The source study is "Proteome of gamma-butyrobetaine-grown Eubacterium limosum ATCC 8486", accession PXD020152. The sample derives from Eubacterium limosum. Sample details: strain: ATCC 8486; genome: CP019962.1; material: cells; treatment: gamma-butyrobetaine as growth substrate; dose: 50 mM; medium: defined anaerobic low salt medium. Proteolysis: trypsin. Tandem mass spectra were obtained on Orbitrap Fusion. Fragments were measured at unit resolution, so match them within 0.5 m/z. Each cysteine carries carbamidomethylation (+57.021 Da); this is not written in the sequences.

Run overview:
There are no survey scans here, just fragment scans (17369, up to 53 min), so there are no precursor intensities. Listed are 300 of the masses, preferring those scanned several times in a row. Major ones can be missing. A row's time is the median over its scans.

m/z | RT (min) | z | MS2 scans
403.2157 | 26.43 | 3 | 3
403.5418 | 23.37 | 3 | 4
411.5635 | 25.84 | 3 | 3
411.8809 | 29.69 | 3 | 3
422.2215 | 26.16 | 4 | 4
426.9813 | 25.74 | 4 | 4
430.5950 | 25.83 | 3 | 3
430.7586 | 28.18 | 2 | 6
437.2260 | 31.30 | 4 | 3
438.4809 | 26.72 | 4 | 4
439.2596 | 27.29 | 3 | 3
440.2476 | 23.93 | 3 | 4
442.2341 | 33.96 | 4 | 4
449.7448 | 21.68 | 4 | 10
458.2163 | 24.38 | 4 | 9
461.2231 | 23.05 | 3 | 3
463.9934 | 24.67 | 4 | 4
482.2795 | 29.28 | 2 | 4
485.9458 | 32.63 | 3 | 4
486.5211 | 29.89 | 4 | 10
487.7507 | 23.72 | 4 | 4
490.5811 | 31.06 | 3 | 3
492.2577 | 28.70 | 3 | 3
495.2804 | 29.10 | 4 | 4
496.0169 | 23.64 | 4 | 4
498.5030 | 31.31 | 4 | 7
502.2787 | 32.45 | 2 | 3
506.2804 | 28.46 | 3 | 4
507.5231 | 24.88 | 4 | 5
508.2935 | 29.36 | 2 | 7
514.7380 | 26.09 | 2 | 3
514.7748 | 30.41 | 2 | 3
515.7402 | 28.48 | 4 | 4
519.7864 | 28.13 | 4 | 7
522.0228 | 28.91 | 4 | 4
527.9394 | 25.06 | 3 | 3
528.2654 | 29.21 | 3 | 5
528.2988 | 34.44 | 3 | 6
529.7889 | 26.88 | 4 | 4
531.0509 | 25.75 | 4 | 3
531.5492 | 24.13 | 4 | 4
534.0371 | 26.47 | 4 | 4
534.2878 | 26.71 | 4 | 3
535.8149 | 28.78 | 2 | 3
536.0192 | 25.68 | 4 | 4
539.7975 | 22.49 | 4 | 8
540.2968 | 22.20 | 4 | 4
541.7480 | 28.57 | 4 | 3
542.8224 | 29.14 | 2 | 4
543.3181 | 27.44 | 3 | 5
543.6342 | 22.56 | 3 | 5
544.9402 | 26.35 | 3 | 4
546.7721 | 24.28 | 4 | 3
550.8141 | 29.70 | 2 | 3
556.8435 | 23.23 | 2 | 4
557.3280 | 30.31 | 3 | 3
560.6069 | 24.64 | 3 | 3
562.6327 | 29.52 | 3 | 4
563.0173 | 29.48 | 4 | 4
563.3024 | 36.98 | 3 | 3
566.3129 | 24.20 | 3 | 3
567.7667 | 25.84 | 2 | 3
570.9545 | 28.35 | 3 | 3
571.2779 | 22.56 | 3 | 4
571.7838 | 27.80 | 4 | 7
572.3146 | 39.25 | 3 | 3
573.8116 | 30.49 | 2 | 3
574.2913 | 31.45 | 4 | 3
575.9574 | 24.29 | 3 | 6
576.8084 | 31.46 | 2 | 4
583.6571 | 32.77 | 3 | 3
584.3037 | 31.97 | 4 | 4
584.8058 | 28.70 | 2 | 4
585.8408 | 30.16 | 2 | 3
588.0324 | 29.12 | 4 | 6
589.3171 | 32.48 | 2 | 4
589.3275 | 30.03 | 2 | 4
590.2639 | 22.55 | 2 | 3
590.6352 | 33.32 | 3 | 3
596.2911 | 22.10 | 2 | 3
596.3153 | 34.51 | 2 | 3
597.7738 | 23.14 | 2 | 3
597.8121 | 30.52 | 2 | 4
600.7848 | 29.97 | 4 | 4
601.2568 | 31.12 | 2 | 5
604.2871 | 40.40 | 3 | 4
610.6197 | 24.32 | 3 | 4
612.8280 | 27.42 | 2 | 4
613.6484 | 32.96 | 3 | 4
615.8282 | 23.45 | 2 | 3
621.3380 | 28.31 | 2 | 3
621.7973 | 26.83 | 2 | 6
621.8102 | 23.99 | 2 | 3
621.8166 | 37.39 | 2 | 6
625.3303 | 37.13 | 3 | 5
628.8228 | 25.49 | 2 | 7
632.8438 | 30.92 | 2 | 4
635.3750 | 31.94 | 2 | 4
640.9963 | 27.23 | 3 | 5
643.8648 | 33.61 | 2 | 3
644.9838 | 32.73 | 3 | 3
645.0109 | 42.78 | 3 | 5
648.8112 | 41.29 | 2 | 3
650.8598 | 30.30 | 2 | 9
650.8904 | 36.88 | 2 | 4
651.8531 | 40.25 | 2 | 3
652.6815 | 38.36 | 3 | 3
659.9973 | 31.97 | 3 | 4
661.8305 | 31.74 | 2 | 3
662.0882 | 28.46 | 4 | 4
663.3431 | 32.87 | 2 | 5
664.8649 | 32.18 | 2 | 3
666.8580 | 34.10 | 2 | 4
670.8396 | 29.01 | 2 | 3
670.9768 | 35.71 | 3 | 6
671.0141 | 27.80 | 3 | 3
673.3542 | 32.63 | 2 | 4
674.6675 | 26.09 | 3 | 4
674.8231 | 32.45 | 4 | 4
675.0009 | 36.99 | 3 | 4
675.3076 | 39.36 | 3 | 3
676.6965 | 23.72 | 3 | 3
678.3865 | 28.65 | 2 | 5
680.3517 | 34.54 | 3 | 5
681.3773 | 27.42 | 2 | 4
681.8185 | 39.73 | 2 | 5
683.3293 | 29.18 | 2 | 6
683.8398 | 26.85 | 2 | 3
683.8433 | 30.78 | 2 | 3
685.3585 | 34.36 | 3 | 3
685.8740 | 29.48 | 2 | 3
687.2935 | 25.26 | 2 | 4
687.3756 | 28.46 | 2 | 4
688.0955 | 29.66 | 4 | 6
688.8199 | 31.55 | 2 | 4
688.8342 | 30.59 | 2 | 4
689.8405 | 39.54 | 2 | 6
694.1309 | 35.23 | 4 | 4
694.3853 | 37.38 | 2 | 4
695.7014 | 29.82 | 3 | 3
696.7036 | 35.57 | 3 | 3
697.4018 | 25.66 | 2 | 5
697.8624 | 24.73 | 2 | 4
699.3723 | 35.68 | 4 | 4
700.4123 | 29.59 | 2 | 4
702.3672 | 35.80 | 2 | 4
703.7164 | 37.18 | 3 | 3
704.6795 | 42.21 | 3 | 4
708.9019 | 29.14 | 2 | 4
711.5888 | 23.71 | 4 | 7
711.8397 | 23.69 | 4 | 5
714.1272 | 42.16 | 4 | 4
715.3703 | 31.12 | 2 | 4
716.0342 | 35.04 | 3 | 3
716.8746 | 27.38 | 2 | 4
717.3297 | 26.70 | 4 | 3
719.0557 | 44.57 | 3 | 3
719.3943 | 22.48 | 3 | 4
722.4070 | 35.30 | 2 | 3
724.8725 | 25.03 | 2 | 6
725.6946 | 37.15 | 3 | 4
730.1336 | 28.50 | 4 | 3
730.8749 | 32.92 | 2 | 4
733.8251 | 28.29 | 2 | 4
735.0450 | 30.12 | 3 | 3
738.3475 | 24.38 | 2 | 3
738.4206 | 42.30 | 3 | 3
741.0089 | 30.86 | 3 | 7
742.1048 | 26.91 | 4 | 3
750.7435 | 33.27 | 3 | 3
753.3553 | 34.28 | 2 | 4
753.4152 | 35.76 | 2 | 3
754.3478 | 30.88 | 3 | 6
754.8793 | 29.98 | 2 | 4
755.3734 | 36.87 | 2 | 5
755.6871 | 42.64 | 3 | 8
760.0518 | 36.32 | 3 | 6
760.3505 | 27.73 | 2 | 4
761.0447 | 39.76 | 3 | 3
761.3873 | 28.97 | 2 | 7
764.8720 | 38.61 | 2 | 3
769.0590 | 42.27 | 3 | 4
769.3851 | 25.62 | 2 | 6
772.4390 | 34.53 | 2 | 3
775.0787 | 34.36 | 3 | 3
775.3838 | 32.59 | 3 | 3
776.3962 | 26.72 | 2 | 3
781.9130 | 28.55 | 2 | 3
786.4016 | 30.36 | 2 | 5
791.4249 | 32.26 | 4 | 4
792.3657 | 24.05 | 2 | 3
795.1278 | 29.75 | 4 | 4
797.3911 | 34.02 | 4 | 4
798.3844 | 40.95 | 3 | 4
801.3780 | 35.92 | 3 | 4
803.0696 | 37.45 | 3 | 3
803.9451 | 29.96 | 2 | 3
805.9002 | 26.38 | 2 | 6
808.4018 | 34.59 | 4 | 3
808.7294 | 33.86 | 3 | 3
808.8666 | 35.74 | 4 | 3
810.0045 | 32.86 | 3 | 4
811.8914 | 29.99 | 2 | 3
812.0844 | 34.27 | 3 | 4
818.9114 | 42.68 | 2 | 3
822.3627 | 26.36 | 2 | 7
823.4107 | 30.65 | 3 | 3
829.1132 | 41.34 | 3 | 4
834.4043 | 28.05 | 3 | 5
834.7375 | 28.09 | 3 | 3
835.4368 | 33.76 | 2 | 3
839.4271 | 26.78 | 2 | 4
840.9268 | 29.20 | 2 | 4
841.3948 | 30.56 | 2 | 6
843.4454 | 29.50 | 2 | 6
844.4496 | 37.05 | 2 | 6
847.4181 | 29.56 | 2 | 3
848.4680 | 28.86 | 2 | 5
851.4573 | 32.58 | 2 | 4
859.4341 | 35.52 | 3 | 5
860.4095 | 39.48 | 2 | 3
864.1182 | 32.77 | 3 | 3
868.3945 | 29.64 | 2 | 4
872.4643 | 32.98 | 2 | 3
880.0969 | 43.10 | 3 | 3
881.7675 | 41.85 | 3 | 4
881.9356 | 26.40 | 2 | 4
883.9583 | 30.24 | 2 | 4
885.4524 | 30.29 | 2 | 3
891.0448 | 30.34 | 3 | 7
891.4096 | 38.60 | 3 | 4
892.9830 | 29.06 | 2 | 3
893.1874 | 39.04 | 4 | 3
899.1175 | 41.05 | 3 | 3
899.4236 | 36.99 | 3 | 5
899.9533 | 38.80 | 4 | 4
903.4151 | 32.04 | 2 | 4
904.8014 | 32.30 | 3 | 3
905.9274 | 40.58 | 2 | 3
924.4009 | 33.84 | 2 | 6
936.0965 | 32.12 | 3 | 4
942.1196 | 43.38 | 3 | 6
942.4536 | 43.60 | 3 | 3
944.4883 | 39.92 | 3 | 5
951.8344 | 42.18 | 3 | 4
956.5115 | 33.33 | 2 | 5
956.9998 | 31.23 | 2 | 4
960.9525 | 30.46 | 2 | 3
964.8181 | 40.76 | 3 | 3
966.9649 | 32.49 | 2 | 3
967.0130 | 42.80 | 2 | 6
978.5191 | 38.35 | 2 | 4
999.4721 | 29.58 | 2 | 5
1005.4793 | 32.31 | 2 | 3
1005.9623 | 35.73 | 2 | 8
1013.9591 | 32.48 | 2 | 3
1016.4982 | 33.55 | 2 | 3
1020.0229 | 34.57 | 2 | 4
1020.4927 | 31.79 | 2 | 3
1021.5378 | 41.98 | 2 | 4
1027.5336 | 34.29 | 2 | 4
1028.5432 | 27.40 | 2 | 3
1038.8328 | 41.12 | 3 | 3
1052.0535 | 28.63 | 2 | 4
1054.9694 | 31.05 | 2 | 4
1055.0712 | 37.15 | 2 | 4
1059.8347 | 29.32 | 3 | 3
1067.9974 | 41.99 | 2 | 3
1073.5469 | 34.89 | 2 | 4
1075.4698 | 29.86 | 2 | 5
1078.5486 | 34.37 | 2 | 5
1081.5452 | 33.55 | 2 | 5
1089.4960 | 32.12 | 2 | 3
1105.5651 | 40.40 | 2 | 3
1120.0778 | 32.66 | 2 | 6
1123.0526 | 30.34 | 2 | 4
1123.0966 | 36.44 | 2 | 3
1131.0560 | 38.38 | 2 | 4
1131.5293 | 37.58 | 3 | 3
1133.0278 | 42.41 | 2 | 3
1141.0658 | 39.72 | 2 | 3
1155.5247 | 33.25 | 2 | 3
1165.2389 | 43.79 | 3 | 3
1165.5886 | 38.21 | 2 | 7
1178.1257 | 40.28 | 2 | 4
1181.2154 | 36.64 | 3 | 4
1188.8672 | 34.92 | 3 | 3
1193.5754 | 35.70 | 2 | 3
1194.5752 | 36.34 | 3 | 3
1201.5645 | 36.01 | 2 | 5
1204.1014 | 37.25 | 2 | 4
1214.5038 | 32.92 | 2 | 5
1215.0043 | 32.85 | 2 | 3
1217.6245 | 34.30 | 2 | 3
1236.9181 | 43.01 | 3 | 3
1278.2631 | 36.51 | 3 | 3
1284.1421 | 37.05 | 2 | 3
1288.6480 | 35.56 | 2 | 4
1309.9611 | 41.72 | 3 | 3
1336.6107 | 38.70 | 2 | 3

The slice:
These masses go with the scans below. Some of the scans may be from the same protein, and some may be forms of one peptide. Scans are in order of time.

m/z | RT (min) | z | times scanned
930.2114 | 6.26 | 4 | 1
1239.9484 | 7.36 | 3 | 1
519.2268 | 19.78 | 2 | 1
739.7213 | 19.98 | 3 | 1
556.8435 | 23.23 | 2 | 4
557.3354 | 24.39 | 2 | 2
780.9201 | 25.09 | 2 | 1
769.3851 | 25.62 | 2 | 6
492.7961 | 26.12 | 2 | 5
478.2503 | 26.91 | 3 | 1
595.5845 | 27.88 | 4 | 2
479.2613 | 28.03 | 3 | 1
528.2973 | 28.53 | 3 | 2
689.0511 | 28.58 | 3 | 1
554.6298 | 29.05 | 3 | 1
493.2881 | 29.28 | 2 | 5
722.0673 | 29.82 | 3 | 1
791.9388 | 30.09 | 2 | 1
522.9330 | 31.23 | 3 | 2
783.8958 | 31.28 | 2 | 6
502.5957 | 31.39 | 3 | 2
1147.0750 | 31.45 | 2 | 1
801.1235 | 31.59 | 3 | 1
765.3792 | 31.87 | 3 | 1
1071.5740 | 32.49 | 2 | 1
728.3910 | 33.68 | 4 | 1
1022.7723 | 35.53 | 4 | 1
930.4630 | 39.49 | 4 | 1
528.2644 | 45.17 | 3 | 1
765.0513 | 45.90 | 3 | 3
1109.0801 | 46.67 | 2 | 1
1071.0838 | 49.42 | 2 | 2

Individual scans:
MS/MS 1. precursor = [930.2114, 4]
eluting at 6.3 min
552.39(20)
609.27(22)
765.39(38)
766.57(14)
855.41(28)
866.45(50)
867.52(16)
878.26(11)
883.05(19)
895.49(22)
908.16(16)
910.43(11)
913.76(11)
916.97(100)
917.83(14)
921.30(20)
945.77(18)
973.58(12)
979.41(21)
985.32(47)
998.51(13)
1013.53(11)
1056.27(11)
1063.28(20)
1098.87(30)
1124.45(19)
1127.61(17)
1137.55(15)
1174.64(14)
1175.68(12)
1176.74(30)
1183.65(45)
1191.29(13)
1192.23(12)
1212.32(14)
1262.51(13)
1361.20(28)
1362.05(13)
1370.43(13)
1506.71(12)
What each peak is:
y4	552.39
y5 +G	609.27
y7 +GV	765.39
y8 +T	866.45
y9 +I	979.41
y11 +GT	1137.55
b9	985.32
b18^2	1013.53
b19^2 +V	1063.28
b20^2 +A	1098.87
b22^2 +GI	1183.65
b23^2 +G	1212.32
b24^2 +T	1262.51
b27^2 +GGT	1370.43
b22-18^2	1174.64
b27-18^2	1361.20
y7 13C	766.57
y8 13C	867.52
Sequence: ATTGPEIWEDTDGKVDYFVAGIGTGGTITGVGEYLK
Estimated confidence: 0.90
Runners-up: none found
Protein: Cysteine synthase (B2M23_08270, A0AAC9QTX2)

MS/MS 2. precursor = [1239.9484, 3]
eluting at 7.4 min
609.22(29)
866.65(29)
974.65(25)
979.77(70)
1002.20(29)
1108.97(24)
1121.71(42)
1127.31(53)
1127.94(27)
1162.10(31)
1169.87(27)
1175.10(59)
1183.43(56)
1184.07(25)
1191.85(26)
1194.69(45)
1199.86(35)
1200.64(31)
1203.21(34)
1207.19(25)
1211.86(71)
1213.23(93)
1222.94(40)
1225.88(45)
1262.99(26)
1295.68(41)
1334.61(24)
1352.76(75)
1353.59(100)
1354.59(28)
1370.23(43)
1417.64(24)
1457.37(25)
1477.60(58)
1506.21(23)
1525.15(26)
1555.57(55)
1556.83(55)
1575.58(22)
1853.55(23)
Same neutral mass as scan 1, at another charge. The peaks in common include that scan's b23^2, b24^2, b27^2, y5, y8 and y9.
What each peak is:
y5	609.22
y8 +TGV	866.65
y9 +I	979.77
y12 +GGT	1194.69
y13 +T	1295.68
y14 +G	1352.76
y20^2	1002.20
y22^2 +VD	1108.97
y29^2	1525.15
b21^2	1127.31
b23^2 +IG	1211.86
b24^2 +T	1262.99
b27^2 +GGT	1370.23
b29^2 +IT	1477.60
b30^2 +G	1506.21
b31^2 +V	1555.57
y14-18	1334.61
b23-18^2	1203.21
b28-18^2	1417.64
b22^2 or b11-18	1183.43
Sequence: ATTGPEIWEDTDGKVDYFVAGIGTGGTITGVGEYLK
Estimated confidence: 0.90
Runners-up: none found
Protein: Cysteine synthase (B2M23_08270, A0AAC9QTX2)

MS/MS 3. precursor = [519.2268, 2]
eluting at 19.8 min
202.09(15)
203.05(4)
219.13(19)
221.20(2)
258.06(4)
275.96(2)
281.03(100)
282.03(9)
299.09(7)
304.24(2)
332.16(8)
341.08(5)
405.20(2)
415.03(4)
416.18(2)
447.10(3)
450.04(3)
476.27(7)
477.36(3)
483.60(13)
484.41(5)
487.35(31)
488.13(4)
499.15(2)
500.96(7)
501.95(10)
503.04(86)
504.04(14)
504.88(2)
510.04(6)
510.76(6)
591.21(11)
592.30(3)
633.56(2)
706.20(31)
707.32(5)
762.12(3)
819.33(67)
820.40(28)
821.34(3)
What each peak is:
y3 +EEK	405.20
y4 +A	476.27
y5 +D	591.21
y6 +D	706.20
y7 +I	819.33
y8^2 +M[Oxidation]	483.60
b2 +AM[Oxidation]	219.13
b3 +I	332.16
b4 +D	447.10
y2-18	258.06
a3	304.24
y4 13C	477.36
y5 13C	592.30
y6 13C	707.32
y7 13C	820.40
Sequence: AM[Oxidation]IDDAEEK
Estimated confidence: 0.99
Runners-up: none found
Protein: Cysteine synthase (B2M23_08270, A0AAC9QTX2)

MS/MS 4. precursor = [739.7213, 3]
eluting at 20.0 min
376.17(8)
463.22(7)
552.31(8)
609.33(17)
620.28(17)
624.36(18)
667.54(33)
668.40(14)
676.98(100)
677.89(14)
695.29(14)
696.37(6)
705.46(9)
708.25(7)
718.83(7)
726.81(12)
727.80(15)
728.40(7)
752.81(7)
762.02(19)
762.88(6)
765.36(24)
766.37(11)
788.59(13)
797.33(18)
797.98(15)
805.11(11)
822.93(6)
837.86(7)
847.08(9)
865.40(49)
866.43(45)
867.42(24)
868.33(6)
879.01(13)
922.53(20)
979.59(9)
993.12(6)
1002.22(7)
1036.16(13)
Compared with scan 1, this peptide measures about 1500.67 Da lighter. Recurring here: scan 1's y4, y5, y7 and y8. Shifted by that mass, divided by the ion's charge: that scan's b27^2 to 620.28 (b13^2 here).
What each peak is:
y4	552.31
y5 +G	609.33
y6 +V	708.25
y7 +G	765.36
y8 +T	866.43
y14^2	676.98
y16^2 +GI	762.02
y17^2 +A	797.33
y18^2 +V	847.08
y20^2 +YF	1002.22
b5	624.36
b6 +A	695.29
b8 +GI	865.40
b9 +G	922.53
b13^2	620.28
b15^2 +IT	726.81
b17^2 +GV	805.11
b21^2	1036.16
y16-18^2	752.81
y17-18^2	788.59
y18-18^2	837.86
y20-18^2	993.12
b14-18^2	667.54
y9 or b20^2	979.59
b6 13C	696.37
y7 13C	766.37
y8 13C	867.42
Sequence: VDYFVAGIGTGGTITGVGEYLK
Estimated confidence: 0.99
Runners-up: none found
Protein: Cysteine synthase (B2M23_08270, A0AAC9QTX2)

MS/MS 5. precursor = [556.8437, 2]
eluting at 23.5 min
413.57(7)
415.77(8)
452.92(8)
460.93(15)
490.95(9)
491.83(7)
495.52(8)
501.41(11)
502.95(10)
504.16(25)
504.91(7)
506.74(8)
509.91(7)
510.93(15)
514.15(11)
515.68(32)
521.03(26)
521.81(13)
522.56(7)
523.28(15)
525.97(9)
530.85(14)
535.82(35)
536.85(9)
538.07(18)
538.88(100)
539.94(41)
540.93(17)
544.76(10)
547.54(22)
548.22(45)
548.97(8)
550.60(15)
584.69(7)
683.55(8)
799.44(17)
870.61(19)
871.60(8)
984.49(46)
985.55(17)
What each peak is:
y5	501.41
y8 +LNA	799.44
y9 +A	870.61
y10 +N	984.49
b7	683.55
b5-18	523.28
precursor-18^2	548.22
y9 13C	871.60
y10 13C	985.55
Sequence: KNALNAAVLAK
Estimated confidence: 0.99
Runners-up: none found
Protein: Cysteine synthase (B2M23_08270, A0AAC9QTX2)

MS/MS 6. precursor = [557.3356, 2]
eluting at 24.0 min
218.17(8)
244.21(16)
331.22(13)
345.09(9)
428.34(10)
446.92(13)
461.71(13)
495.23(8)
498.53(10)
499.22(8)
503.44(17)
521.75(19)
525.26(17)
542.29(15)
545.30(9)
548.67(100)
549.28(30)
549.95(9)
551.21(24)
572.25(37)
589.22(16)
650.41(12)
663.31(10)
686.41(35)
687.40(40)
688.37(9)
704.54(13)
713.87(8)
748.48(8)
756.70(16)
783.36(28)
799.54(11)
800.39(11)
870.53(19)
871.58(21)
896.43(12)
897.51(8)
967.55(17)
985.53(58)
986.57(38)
What each peak is:
y2 +AK	218.17
y3 +L	331.22
y6 +AAV	572.25
y7 +N	686.41
y8 +L	799.54
y9 +A	870.53
y10 +N[Deamidated]	985.53
b2 +KN[Deamidated]	244.21
b4 +AL	428.34
b5 +N	542.29
b8 +AAV	783.36
b9 +L	896.43
b10 +A	967.55
b5-17	525.26
precursor-18^2	548.67
b9 13C	897.51
y10 13C	986.57
Sequence: KN[Deamidated]ALNAAVLAK
Estimated confidence: 0.90
Runners-up: KNALN[Deamidated]AAVLAK (prob. 0.05)
The peaks do not settle the modification site.
Protein: Cysteine synthase (B2M23_08270, A0AAC9QTX2)

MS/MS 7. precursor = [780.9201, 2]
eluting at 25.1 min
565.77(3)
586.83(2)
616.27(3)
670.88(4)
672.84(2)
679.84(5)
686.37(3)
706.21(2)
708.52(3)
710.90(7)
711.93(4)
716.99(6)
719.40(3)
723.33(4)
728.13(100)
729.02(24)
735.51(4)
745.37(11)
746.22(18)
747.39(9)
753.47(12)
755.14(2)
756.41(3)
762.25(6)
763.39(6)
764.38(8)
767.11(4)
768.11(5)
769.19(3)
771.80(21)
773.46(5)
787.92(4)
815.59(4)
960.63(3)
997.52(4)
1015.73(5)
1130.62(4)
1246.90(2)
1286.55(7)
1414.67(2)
What each peak is:
y6	686.37
y7 +E	815.59
y9 +AE	1015.73
y10 +D	1130.62
y10^2	565.77
y12^2 +ID	679.84
y13^2 +M	745.37
b7	746.22
b12	1286.55
b13 +K	1414.67
y9-18	997.52
b7-18	728.13
precursor-18^2	771.80
b7-18 13C	729.02
b7 13C	747.39
Sequence: AMIDDAEEKGLLKK
Estimated confidence: 0.99
Runners-up: none found
Protein: Cysteine synthase (B2M23_08270, A0AAC9QTX2)

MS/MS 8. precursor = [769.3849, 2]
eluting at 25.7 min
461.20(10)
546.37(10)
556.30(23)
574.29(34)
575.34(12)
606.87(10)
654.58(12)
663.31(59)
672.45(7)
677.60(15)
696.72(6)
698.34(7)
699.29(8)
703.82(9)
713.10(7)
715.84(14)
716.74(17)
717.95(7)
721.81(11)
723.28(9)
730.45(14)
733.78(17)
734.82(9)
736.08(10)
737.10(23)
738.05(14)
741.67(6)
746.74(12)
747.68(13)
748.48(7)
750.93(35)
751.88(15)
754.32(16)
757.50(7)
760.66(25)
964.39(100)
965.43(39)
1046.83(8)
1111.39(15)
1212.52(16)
What each peak is:
y8	964.39
y9 +M[Oxidation]	1111.39
y10 +T	1212.52
y10^2	606.87
y11^2 +L	663.31
b5	574.29
b5-18	556.30
a5	546.37
precursor-18^2	760.66
b5 13C	575.34
y8 13C	965.43
Sequence: VILTM[Oxidation]PETM[Oxidation]SVER
Estimated confidence: 0.90
Runners-up: none found
Protein: Cysteine synthase (B2M23_08270, A0AAC9QTX2)

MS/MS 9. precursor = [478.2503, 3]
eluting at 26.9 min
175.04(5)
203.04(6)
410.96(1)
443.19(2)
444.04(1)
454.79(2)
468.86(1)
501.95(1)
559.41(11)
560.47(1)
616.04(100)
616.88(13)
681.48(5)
What each peak is:
y10^2	559.41
y11^2 +I	616.04
y12^2 +M	681.48
y12^3	454.79
b2 +AM	203.04
a2	175.04
Sequence: AMIDDAEEKGLLK
Estimated confidence: 0.99
Runners-up: none found
Protein: Cysteine synthase (B2M23_08270, A0AAC9QTX2)

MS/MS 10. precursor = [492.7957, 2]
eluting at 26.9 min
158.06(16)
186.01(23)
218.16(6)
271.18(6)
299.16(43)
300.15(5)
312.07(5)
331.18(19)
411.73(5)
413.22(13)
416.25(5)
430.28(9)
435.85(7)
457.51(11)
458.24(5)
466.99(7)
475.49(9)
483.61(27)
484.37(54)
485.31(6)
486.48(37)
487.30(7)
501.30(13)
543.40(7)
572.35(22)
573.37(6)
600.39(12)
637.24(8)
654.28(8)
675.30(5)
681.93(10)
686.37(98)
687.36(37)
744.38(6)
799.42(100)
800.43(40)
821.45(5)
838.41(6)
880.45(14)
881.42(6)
Relative to scan 6, this peptide measures about 129.08 Da lighter. The peaks in common include that scan's y2, y3, y6, y7 and y8. Moved by the same mass: scan 6's b4 to 299.16 (b3 here), b5 to 413.22 (b4 here), b8 to 654.28 (b7 here), b10 to 838.41 (b9 here).
What each peak is:
y2 +AK	218.16
y3 +L	331.18
y4 +V	430.28
y5 +A	501.30
y6 +A	572.35
y7 +N	686.37
y8 +L	799.42
y9^2 +A	435.85
b2 +NA	186.01
b3 +L	299.16
b4 +N	413.22
b7 +AAV	654.28
b9 +LA	838.41
b7-17	637.24
b9-17	821.45
a2	158.06
a3	271.18
precursor-18^2	483.61
y6 13C	573.37
y7 13C	687.36
y8 13C	800.43
Sequence: NALNAAVLAK
Estimated confidence: 0.99
Runners-up: none found
Protein: Cysteine synthase (B2M23_08270, A0AAC9QTX2)

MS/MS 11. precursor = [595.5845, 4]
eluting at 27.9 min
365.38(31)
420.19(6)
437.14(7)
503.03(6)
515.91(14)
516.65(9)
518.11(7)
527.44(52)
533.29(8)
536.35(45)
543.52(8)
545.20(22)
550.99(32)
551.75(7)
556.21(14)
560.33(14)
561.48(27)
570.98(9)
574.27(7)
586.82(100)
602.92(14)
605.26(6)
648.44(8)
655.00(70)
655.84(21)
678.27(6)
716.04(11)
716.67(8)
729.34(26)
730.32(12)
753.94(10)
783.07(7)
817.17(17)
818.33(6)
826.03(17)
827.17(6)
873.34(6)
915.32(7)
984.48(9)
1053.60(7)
What each peak is:
y4	420.19
y5 +L	533.29
y7 +PV	729.34
y7^2	365.38
y9 +GS	873.34
y11^2 +PT	536.35
y17^3	570.98
b5	556.21
b12^2	655.00
b14^2 +PT	753.94
b16^2 +GS	826.03
b16^3	550.99
y11-18	1053.60
y11-18^2	527.44
b16-18^2	817.17
y7 13C	730.32
Sequence: SKNPELKVIAVEPTGSPVLSEGK
Estimated confidence: 0.45
Runners-up: SKNPEIKVIAVEPTGSPVLSEGK (prob. 0.45)
These differ only by I and L, which have the same mass.
Protein: Cysteine synthase (B2M23_08270, A0AAC9QTX2)

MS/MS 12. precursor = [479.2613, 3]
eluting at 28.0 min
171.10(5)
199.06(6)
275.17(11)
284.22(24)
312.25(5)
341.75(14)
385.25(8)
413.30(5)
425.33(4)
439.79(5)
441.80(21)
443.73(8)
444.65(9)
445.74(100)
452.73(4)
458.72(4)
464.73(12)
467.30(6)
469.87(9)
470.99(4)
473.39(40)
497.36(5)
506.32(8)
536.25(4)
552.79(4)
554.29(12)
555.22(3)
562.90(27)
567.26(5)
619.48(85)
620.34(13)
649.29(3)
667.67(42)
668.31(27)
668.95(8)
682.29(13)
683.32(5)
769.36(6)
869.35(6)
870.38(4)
What each peak is:
y2 +KK	275.17
y4 +YE	567.26
y5 +N[Deamidated]	682.29
y5^2	341.75
y6 +S	769.36
y6^2	385.25
y7^2 +L	441.80
y8^2 +E	506.32
y9^2 +L	562.90
y10^2 +L	619.48
y11^2 +P	667.67
y11^3	445.74
b2 +TP	199.06
b3 +L	312.25
b4 +L	425.33
b5 +E	554.29
b8 +LSN[Deamidated]	869.35
b5-18	536.25
a2	171.10
a3 or y4^2	284.22
precursor-18^3	473.39
b5 13C	555.22
y5 13C	683.32
b8 13C	870.38
Sequence: TPLLELSN[Deamidated]YEKK
Estimated confidence: 0.99
Runners-up: none found
Protein: Cysteine synthase (B2M23_08270, A0AAC9QTX2)

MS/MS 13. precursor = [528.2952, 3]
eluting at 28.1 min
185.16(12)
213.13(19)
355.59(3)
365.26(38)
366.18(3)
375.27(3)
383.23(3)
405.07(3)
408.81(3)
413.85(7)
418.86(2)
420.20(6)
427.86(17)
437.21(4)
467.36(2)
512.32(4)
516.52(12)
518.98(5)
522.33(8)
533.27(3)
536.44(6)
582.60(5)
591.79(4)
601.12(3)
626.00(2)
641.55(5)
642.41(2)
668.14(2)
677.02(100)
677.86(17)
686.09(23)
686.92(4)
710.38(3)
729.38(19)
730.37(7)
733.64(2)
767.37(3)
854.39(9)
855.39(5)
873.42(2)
What each peak is:
y4	420.20
y5 +L	533.27
y7 +PV	729.38
y8^2 +S	408.81
y9 +G	873.42
y9^2	437.21
y11^2 +PT	536.44
y14^2 +AVE	686.09
b2 +VI	213.13
b4 +AV	383.23
b5 +E	512.32
b7 +PT	710.38
b8 +G	767.37
b9 +S	854.39
b9^2	427.86
b13^2	626.00
y14-18^2	677.02
b8-18^2	375.27
a2	185.16
b4-18 or y7^2	365.26
precursor-18^3	522.33
y7 13C	730.37
Sequence: VIAVEPTGSPVLSEGK
Estimated confidence: 0.99
Runners-up: none found
Protein: Cysteine synthase (B2M23_08270, A0AAC9QTX2)

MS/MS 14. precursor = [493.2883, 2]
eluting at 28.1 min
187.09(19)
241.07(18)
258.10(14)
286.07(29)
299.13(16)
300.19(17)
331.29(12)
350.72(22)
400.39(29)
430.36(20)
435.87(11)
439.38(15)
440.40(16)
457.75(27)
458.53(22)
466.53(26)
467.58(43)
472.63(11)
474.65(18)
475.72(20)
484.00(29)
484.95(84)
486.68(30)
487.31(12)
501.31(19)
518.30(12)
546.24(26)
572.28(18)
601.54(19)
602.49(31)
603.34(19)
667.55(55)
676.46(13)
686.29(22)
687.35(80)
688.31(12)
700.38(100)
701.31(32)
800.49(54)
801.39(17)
Against scan 10, this peptide measures about 0.99 Da heavier. The peaks in common include scan 10's y3, y4, y5, y6, y7 and y9^2.
What each peak is:
y3 +LAK	331.29
y4 +V	430.36
y5 +A	501.31
y6 +A	572.28
y7 +N	686.29
y8^2 +L	400.39
y9^2 +A	435.87
b2 +N[Deamidated]A	187.09
b3 +L	300.19
Sequence: N[Deamidated]ALNAAVLAK
Estimated confidence: 0.50
Runners-up: NALN[Deamidated]AAVLAK (prob. 0.45)
The peaks do not settle the modification site.
Protein: Cysteine synthase (B2M23_08270, A0AAC9QTX2)

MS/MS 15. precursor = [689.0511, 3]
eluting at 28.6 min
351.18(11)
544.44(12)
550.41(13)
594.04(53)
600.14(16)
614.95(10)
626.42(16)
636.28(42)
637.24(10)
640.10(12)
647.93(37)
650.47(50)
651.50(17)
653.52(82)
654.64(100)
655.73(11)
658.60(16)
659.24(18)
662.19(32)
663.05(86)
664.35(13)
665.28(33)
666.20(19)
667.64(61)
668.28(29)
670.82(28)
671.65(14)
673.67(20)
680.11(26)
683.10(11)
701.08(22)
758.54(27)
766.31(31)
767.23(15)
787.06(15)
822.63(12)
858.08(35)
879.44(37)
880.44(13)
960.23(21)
What each peak is:
y3 +GM[Oxidation]K	351.18
y6 +GAA	550.41
y7 +D	665.28
y8 +T	766.31
y9 +L	879.44
b10^2	544.44
b11^2 +V	594.04
b12^2 +L	650.47
b13^2 +T	701.08
b14^2 +D	758.54
b15^2 +G	787.06
b16^2 +A	822.63
b17^2 +A	858.08
b19^2 or y19-18^2	960.23
precursor-18^3	683.10
y7 13C	666.20
y8 13C	767.23
y9 13C	880.44
Sequence: KLLKAYGAELVLTDGAAGM[Oxidation]K
Estimated confidence: 0.90
Runners-up: none found
Protein: Cysteine synthase (B2M23_08270, A0AAC9QTX2)

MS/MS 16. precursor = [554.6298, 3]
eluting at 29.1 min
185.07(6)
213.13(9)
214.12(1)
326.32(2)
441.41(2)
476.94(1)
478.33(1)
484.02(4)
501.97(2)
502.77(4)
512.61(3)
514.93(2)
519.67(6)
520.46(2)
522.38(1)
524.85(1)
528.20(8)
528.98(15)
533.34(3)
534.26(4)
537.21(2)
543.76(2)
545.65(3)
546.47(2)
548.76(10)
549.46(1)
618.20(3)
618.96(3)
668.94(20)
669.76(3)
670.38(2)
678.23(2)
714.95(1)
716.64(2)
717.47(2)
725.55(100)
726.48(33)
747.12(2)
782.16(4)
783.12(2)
What each peak is:
y10^2	618.20
y11^2 +T	668.94
y12^2 +L	725.55
y12^3	484.02
y13^2 +I	782.16
b2 +VI	213.13
b3 +L	326.32
a2	185.07
precursor-18^3	548.76
Sequence: VILTMPETMSVERR
Estimated confidence: 0.90
Runners-up: none found
Protein: Cysteine synthase (B2M23_08270, A0AAC9QTX2)

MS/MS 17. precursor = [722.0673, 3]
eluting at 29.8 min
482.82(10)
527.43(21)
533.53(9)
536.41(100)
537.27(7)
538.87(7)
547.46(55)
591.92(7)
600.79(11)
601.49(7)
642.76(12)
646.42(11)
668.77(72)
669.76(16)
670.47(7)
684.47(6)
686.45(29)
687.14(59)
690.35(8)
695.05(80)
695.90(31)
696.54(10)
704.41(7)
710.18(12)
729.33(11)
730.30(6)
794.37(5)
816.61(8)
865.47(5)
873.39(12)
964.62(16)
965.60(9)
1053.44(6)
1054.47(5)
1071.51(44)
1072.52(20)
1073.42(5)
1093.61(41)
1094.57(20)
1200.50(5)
What each peak is:
y7	729.33
y9 +GS	873.39
y11 +PT	1071.51
y11^2	536.41
y12 +E	1200.50
y12^2	600.79
b7	794.37
b8 +A	865.47
b9 +V	964.62
b9^2	482.82
b10 +E	1093.61
b10^2	547.46
b12^2 +PT	646.42
y11-18^2	527.43
y12-18^2	591.92
b16^2 or y8	816.61
y7 13C	730.30
b9 13C	965.60
y11 13C	1072.52
b10 13C	1094.57
Sequence: NPELKVIAVEPTGSPVLSEGK
Estimated confidence: 0.45
Runners-up: NPEIKVIAVEPTGSPVLSEGK (prob. 0.45)
These differ only by I and L, which have the same mass.
Protein: Cysteine synthase (B2M23_08270, A0AAC9QTX2)

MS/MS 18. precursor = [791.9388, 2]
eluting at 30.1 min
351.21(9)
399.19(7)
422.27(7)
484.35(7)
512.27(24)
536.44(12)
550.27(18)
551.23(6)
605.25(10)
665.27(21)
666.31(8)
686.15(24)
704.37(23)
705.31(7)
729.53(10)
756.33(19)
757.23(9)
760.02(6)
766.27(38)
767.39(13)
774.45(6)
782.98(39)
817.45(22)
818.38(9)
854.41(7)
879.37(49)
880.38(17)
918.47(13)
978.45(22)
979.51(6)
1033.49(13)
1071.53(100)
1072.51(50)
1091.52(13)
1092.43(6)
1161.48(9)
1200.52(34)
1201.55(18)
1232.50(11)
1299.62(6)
The same neutral mass as scan 13, in a different charge state, but 2 min later. The peaks in common include scan 13's b5, b9, y7, y11^2 and y14^2.
What each peak is:
y7	729.53
y11	1071.53
y11^2	536.44
y12 +E	1200.52
y13 +V	1299.62
y14^2 +A	686.15
b5	512.27
b9	854.41
a5	484.35
precursor-18^2	782.98
y11 13C	1072.51
y12 13C	1201.55
Sequence: VIAVEPTGSPVLSEGK
Estimated confidence: 0.90
Runners-up: none found
Protein: Cysteine synthase (B2M23_08270, A0AAC9QTX2)

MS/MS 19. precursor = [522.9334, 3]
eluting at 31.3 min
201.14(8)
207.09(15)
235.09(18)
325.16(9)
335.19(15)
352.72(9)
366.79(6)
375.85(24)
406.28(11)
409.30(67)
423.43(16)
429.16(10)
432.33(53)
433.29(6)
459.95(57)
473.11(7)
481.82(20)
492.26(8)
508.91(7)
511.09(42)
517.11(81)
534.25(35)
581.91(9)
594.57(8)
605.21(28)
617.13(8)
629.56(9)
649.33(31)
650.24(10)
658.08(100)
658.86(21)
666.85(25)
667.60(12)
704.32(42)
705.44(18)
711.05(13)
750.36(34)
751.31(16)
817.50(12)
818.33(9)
What each peak is:
y3 +GMK	335.19
y4 +A	406.28
y6 +GA	534.25
y7 +D	649.33
y7^2	325.16
y8 +T	750.36
y8^2	375.85
y9^2 +L	432.33
y10^2 +V	481.82
y14^2	666.85
b2 +AY	235.09
b5 +GAE	492.26
b6 +L	605.21
b7 +V	704.32
b7^2	352.72
b8 +L	817.50
b8^2	409.30
b9^2 +T	459.95
b13^2	617.13
b15^2 +GM	711.05
y8-18^2	366.79
a2	207.09
y7 13C	650.24
b7 13C	705.44
y8 13C	751.31
Sequence: AYGAELVLTDGAAGMK
Estimated confidence: 0.99
Runners-up: none found
Protein: Cysteine synthase (B2M23_08270, A0AAC9QTX2)

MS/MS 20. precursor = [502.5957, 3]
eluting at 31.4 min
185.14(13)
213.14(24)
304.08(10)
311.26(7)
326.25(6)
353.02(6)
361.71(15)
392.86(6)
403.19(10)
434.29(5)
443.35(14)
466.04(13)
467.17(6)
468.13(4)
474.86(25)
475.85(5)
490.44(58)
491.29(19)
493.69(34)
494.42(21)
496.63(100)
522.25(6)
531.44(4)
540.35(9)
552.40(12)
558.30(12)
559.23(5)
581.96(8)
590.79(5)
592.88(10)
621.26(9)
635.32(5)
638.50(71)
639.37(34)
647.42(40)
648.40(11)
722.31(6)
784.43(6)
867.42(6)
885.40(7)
Against scan 16, this peptide measures about 156.10 Da lighter. The peaks in common include that scan's b2 and b3. Moved by the same mass, divided by the ion's charge: that scan's y11^2 to 590.79 (y10^2 here), y12^2 to 647.42 (y11^2 here).
What each peak is:
y2 +ER	304.08
y3 +V	403.19
y5 +MS	621.26
y5^2	311.26
y6 +T	722.31
y6^2	361.71
y8^2 +PE	474.86
y10^2 +TM	590.79
y11^2 +L	647.42
b2 +VI	213.14
b3 +L	326.25
b5 +TM	558.30
b7 +PE	784.43
b7^2	392.86
b8 +T	885.40
b8^2	443.35
b10^2 +MS	552.40
y10-18^2	581.96
y11-18^2	638.50
b8-18	867.42
b8-18^2	434.29
b11-18^2	592.88
a2	185.14
y9^2 or b5-18	540.35
precursor-18^3	496.63
b5 13C	559.23
Sequence: VILTMPETMSVER
Estimated confidence: 0.99
Runners-up: none found
Protein: Cysteine synthase (B2M23_08270, A0AAC9QTX2)

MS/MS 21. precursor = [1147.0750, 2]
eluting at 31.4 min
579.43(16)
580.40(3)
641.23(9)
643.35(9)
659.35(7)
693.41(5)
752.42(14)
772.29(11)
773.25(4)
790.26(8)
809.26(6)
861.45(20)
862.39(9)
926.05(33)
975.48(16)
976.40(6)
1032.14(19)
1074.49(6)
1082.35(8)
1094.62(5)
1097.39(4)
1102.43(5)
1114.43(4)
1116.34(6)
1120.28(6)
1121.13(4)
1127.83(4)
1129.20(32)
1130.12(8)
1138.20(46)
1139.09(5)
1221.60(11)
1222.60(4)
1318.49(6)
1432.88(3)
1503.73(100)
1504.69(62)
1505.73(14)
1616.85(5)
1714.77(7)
What each peak is:
y5	579.43
y6 +N	693.41
y8 +PA	861.45
y9 +N	975.48
y10 +V	1074.49
y11 +F	1221.60
y14 +PGQ	1503.73
y14^2	752.42
y15 +I	1616.85
y17^2 +SF	926.05
y19^2 +PD	1032.14
y20^2 +T	1082.35
b7	790.26
b12	1318.49
b16	1714.77
b6-18	659.35
b7-18	772.29
precursor-18^2	1138.20
y5 13C	580.40
y8 13C	862.39
y9 13C	976.40
y11 13C	1222.60
y14 13C	1504.69
Sequence: ETPDSFIPGQFVNPANPAVHR
Estimated confidence: 0.99
Runners-up: none found
Protein: Cysteine synthase (B2M23_08270, A0AAC9QTX2)

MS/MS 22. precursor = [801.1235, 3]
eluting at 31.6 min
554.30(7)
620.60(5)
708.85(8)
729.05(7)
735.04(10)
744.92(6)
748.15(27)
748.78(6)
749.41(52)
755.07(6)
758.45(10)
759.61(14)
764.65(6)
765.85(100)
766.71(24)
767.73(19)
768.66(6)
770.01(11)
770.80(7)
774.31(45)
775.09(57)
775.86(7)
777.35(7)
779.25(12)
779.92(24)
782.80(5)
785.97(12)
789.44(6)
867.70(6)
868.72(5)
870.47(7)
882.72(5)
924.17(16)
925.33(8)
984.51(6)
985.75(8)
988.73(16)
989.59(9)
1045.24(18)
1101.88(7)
What each peak is:
y9	870.47
y10 +N	984.51
y16^2	867.70
y17^2 +L	924.17
y18^2 +E	988.73
y19^2 +L	1045.24
y20^2 +L	1101.88
y20^3	735.04
b5	554.30
b12^2	708.85
b13^2 +N	765.85
Sequence: TPLLELSNYEKKNALNAAVLAK picked at isotope +1
Estimated confidence: 0.90
Runners-up: none found
Protein: Cysteine synthase (B2M23_08270, A0AAC9QTX2)

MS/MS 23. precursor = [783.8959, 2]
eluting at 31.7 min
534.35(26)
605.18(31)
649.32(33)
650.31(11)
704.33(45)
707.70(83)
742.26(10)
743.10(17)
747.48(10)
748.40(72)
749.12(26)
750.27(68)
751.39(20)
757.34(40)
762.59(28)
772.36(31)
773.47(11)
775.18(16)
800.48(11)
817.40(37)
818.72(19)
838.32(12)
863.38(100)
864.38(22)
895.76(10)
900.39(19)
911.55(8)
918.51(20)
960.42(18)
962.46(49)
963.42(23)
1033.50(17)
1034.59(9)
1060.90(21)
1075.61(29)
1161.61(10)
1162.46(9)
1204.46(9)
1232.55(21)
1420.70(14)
The same neutral mass as scan 19, in a different charge state and at about the same time. The peaks in common include that scan's b6, b7, b8, y6, y7 and y8.
What each peak is:
y6	534.35
y7 +D	649.32
y8 +T	750.27
y9 +L	863.38
y10 +V	962.46
y11 +L	1075.61
y12 +E	1204.46
y15^2 +YGA	748.40
b6	605.18
b7 +V	704.33
b8 +L	817.40
b9 +T	918.51
b10 +D	1033.50
b12 +GA	1161.61
b13 +A	1232.55
b15 +GM	1420.70
b9-18	900.39
precursor-18^2	775.18
y7 13C	650.31
y8 13C	751.39
y9 13C	864.38
y10 13C	963.42
b10 13C	1034.59
b12 13C	1162.46
Sequence: AYGAELVLTDGAAGMK
Estimated confidence: 0.99
Runners-up: none found
Protein: Cysteine synthase (B2M23_08270, A0AAC9QTX2)

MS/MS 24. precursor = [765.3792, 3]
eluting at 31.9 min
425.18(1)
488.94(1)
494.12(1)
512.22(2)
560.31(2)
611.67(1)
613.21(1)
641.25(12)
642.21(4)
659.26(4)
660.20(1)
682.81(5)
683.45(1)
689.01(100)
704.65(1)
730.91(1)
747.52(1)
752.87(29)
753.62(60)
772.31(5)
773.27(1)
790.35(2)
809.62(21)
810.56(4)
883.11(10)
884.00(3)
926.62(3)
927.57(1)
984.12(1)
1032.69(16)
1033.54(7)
What each peak is:
y14^2	752.87
y15^2 +I	809.62
y16^2 +F	883.11
y19^2 +PDS	1032.69
y19^3	689.01
b7	790.35
b5-18	512.22
b6-18	659.26
b7-18	772.31
b6-18 13C	660.20
b7-18 13C	773.27
Sequence: ETPDSFIPGQFVNPAN[Deamidated]PAVHR
Estimated confidence: 0.40
Runners-up: ETPDSFIPGQFVN[Deamidated]PANPAVHR (prob. 0.35); ETPDSFIPGQ[Deamidated]FVNPANPAVHR (prob. 0.05)
The peaks do not settle the modification site.
Protein: Cysteine synthase (B2M23_08270, A0AAC9QTX2), if the peptide is right

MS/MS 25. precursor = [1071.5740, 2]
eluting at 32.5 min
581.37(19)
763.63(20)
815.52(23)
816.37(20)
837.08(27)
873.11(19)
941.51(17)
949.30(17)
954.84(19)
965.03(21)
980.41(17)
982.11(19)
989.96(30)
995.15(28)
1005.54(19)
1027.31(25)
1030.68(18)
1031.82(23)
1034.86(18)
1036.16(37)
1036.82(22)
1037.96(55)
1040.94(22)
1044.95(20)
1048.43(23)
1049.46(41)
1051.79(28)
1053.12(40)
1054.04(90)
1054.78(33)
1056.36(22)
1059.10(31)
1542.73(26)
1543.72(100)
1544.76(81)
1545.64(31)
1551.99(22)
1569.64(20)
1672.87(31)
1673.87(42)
What each peak is: no assignments
Sequence: unidentified

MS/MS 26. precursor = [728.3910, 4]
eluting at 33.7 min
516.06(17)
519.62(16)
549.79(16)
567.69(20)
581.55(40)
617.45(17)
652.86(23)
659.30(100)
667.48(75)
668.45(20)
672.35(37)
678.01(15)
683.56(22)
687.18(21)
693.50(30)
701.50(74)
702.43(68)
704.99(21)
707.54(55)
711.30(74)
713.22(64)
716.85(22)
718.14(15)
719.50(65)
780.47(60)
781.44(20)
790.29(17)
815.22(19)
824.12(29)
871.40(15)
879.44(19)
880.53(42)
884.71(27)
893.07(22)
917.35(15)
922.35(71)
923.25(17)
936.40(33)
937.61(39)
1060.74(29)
What each peak is:
y5	617.45
y6 +Y	780.47
y7 +V	879.44
y8 +G	936.40
y12^2	683.56
b14^2	667.48
b17^2 +PDT	824.12
b17^3	549.79
b18^2 +L	880.53
b19^2 +N	937.61
b20^3 +T	659.30
b22^3 +GV	711.30
b11^2 or b16^3	516.06
y6 13C	781.44
Sequence: AGPHKIQGIGAGFVPDTLNTGVYDEIIK
Estimated confidence: 0.90
Runners-up: none found
Protein: Cysteine synthase (B2M23_08270, A0AAC9QTX2)

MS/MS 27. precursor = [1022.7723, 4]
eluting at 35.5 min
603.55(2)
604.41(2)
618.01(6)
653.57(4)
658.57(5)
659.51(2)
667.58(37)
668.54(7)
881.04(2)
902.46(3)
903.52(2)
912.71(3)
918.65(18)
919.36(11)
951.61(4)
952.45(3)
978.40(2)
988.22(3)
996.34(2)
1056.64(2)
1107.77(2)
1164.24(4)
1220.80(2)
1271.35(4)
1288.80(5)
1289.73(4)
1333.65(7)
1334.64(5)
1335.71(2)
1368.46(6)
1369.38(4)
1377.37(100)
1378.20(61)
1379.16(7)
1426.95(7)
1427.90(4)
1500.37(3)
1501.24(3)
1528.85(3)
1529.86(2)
What each peak is:
y21^2	1164.24
y22^2 +L	1220.80
y23^2 +T	1271.35
y25^2 +PD	1377.37
y25^3	918.65
y26^2 +V	1426.95
y26^3	951.61
y27^2 +F	1500.37
b9	902.46
b13^2	618.01
b14 +V	1333.65
b14^2	667.58
b20^2	988.22
b9 13C	903.52
b14 13C	1334.64
Sequence: AGPHKIQGIGAGFVPDTLNTGVYDEIIKVDNEDAFATGR picked at isotope +2
Estimated confidence: 0.90
Runners-up: none found
Protein: Cysteine synthase (B2M23_08270, A0AAC9QTX2)

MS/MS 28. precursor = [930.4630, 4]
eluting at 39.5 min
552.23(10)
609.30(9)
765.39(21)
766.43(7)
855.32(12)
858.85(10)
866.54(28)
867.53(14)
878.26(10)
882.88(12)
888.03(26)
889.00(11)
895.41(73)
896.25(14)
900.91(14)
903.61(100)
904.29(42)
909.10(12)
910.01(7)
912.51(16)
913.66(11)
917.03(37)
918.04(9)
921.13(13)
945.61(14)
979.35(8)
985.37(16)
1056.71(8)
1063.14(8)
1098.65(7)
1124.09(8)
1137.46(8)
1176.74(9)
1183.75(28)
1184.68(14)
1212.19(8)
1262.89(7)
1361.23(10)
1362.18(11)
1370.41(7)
What each peak is:
y4	552.23
y5 +G	609.30
y7 +GV	765.39
y8 +T	866.54
y9 +I	979.35
y11 +GT	1137.46
b9	985.37
b16^2	858.85
b19^2 +YFV	1063.14
b20^2 +A	1098.65
b22^2 +GI	1183.75
b23^2 +G	1212.19
b24^2 +T	1262.89
b27^2 +GGT	1370.41
b27-18^2	1361.23
y12-18 or y34-18^3	1176.74
y7 13C	766.43
y8 13C	867.53
Sequence: ATTGPEIWEDTDGKVDYFVAGIGTGGTITGVGEYLK picked at isotope +1
Estimated confidence: 0.90
Runners-up: none found
Protein: Cysteine synthase (B2M23_08270, A0AAC9QTX2)

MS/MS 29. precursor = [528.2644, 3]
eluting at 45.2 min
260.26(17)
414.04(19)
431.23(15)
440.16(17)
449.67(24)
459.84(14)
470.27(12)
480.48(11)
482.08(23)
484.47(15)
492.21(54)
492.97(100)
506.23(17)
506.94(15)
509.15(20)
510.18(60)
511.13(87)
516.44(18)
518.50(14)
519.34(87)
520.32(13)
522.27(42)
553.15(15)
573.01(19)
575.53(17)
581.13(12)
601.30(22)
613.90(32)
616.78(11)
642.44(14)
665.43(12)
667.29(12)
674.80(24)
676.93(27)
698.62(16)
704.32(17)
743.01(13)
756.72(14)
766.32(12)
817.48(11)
Against scan 19, this peptide measures about 15.99 Da heavier. Shared peaks include that scan's b5, b7, b8, b9^2 and b13^2. Shifted by that mass, divided by the ion's charge: that scan's y7 to 665.43, y8 to 766.32, y9^2 to 440.16, y14^2 to 674.80.
What each peak is:
y5	492.97
y7 +DG	665.43
y8 +T	766.32
y9^2 +L	440.16
y14^2	674.80
y15^2 +Y	756.72
b5	492.21
b7 +LV	704.32
b8 +L	817.48
b9^2 +T	459.84
b13^2	616.78
precursor-18^3	522.27
Sequence: AYGAELVLTDGAAGM[Oxidation]K
Estimated confidence: 0.90
Runners-up: none found
Protein: Cysteine synthase (B2M23_08270, A0AAC9QTX2)

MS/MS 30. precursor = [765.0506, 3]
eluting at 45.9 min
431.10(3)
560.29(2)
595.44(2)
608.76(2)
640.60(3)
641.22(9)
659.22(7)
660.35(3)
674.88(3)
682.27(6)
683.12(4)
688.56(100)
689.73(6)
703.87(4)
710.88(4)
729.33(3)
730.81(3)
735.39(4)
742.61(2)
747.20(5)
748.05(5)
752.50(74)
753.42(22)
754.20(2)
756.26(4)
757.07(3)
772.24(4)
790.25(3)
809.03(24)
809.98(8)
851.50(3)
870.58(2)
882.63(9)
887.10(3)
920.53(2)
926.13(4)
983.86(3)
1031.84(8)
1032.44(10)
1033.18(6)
The same neutral mass as scan 21, at another charge, but 14 min later. Shared peaks include that scan's b7, y14^2, y17^2 and y19^2.
What each peak is:
y13^2	703.87
y14^2 +P	752.50
y15^2 +I	809.03
y16^2 +F	882.63
y17^2 +S	926.13
y19^2 +PD	1032.44
y19^3	688.56
b7	790.25
b6-18	659.22
b6-18 13C	660.35
Sequence: ETPDSFIPGQFVNPANPAVHR
Estimated confidence: 0.90
Runners-up: none found
Protein: Cysteine synthase (B2M23_08270, A0AAC9QTX2)

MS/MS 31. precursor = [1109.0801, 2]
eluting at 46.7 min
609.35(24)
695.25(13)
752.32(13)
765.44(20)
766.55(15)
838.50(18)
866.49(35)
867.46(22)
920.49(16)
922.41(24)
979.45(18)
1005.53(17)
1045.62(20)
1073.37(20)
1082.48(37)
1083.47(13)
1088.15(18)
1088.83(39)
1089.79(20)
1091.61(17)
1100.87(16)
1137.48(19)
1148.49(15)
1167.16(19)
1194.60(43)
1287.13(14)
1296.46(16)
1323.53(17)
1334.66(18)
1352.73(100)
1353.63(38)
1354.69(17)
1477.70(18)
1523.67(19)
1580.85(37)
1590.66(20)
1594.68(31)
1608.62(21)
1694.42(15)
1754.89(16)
Same neutral mass as scan 4, at another charge, but 27 min later. Recurring here: scan 4's b6, b9, y5, y7 and y8.
What each peak is:
y5	609.35
y7 +GV	765.44
y8 +T	866.49
y9 +I	979.45
y12 +GGT	1194.60
y14 +GT	1352.73
y19^2	920.49
b6	695.25
b7 +G	752.32
b9 +IG	922.41
b17	1608.62
b10-18	1005.53
b17-18	1590.66
y11 or b12	1137.48
precursor-17^2	1100.87
y8 13C	867.46
y14 13C	1353.63
Sequence: VDYFVAGIGTGGTITGVGEYLK
Estimated confidence: 0.99
Runners-up: none found
Protein: Cysteine synthase (B2M23_08270, A0AAC9QTX2)

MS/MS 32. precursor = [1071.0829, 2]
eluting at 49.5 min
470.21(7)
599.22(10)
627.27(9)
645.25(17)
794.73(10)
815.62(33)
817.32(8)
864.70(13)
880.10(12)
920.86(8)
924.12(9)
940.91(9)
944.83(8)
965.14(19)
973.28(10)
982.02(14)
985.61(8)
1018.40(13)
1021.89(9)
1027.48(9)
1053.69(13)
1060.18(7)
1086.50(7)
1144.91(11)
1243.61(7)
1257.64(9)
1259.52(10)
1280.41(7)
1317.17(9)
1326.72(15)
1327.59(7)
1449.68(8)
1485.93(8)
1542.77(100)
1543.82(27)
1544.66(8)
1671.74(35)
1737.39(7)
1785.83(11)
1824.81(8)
What each peak is:
y7	645.25
y9 +GL	815.62
y11 +GI	985.61
y12 +T	1086.50
y14 +GN	1257.64
y17 +PTS	1542.77
y18 +E	1671.74
b6	599.22
b14	1326.72
b20	1824.81
y7-18	627.27
a11	1027.48
y17 13C	1543.82
Sequence: GSVIIEPTSGNTGIGLASVAAAR
Estimated confidence: 0.90
Runners-up: none found
Protein: Cysteine synthase (B2M23_08270, A0AAC9QTX2)

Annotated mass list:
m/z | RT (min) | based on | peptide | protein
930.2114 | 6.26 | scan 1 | ATTGPEIWEDTDGKVDYFVAGIGTGGTITGVGEYLK | Cysteine synthase (A0AAC9QTX2)
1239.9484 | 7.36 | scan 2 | ATTGPEIWEDTDGKVDYFVAGIGTGGTITGVGEYLK | Cysteine synthase (A0AAC9QTX2)
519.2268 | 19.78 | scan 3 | AM[Oxidation]IDDAEEK | Cysteine synthase (A0AAC9QTX2)
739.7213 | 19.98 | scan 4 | VDYFVAGIGTGGTITGVGEYLK | Cysteine synthase (A0AAC9QTX2)
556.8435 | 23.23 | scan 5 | KNALNAAVLAK | Cysteine synthase (A0AAC9QTX2)
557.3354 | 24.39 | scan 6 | KN[Deamidated]ALNAAVLAK (site uncertain) | Cysteine synthase (A0AAC9QTX2)
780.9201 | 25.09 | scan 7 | AMIDDAEEKGLLKK | Cysteine synthase (A0AAC9QTX2)
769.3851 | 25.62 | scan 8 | VILTM[Oxidation]PETM[Oxidation]SVER | Cysteine synthase (A0AAC9QTX2)
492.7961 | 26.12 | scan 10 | NALNAAVLAK | Cysteine synthase (A0AAC9QTX2)
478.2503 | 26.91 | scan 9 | AMIDDAEEKGLLK | Cysteine synthase (A0AAC9QTX2)
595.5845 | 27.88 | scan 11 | SKNPELKVIAVEPTGSPVLSEGK (I or L uncertain) | Cysteine synthase (A0AAC9QTX2)
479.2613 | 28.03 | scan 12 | TPLLELSN[Deamidated]YEKK | Cysteine synthase (A0AAC9QTX2)
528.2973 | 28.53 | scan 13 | VIAVEPTGSPVLSEGK | Cysteine synthase (A0AAC9QTX2)
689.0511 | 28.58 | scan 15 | KLLKAYGAELVLTDGAAGM[Oxidation]K | Cysteine synthase (A0AAC9QTX2)
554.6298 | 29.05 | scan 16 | VILTMPETMSVERR | Cysteine synthase (A0AAC9QTX2)
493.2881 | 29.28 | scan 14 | N[Deamidated]ALNAAVLAK (site uncertain) | Cysteine synthase (A0AAC9QTX2)
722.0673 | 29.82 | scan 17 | NPELKVIAVEPTGSPVLSEGK (I or L uncertain) | Cysteine synthase (A0AAC9QTX2)
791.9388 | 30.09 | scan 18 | VIAVEPTGSPVLSEGK | Cysteine synthase (A0AAC9QTX2)
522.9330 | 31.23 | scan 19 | AYGAELVLTDGAAGMK | Cysteine synthase (A0AAC9QTX2)
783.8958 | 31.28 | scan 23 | AYGAELVLTDGAAGMK | Cysteine synthase (A0AAC9QTX2)
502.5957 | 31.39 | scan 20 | VILTMPETMSVER | Cysteine synthase (A0AAC9QTX2)
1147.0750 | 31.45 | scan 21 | ETPDSFIPGQFVNPANPAVHR | Cysteine synthase (A0AAC9QTX2)
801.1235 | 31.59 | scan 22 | TPLLELSNYEKKNALNAAVLAK picked at isotope +1 | Cysteine synthase (A0AAC9QTX2)
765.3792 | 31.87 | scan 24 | ETPDSFIPGQFVNPAN[Deamidated]PAVHR (only a guess) | Cysteine synthase (A0AAC9QTX2), if the peptide is right
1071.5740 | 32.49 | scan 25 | unassigned | -
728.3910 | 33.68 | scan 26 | AGPHKIQGIGAGFVPDTLNTGVYDEIIK | Cysteine synthase (A0AAC9QTX2)
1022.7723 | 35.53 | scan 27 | AGPHKIQGIGAGFVPDTLNTGVYDEIIKVDNEDAFATGR picked at isotope +2 | Cysteine synthase (A0AAC9QTX2)
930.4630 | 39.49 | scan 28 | ATTGPEIWEDTDGKVDYFVAGIGTGGTITGVGEYLK picked at isotope +1 | Cysteine synthase (A0AAC9QTX2)
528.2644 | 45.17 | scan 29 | AYGAELVLTDGAAGM[Oxidation]K | Cysteine synthase (A0AAC9QTX2)
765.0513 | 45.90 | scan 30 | ETPDSFIPGQFVNPANPAVHR | Cysteine synthase (A0AAC9QTX2)
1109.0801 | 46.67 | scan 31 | VDYFVAGIGTGGTITGVGEYLK | Cysteine synthase (A0AAC9QTX2)
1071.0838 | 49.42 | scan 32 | GSVIIEPTSGNTGIGLASVAAAR | Cysteine synthase (A0AAC9QTX2)

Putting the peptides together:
- Scans 1, 2, 3, 4, 5, 6, 7, 8, 9, 10, 11, 12, 13, 14, 15, 16, 17, 18, 19, 20, 21, 22, 23, 26, 27, 28, 29, 30, 31 and 32: 20 peptides of Cysteine synthase (B2M23_08270, A0AAC9QTX2). These scans cover residues 15-36, 53-89, 93-126 and 138-256 of its 310 residues. Scan 24 may belong here too.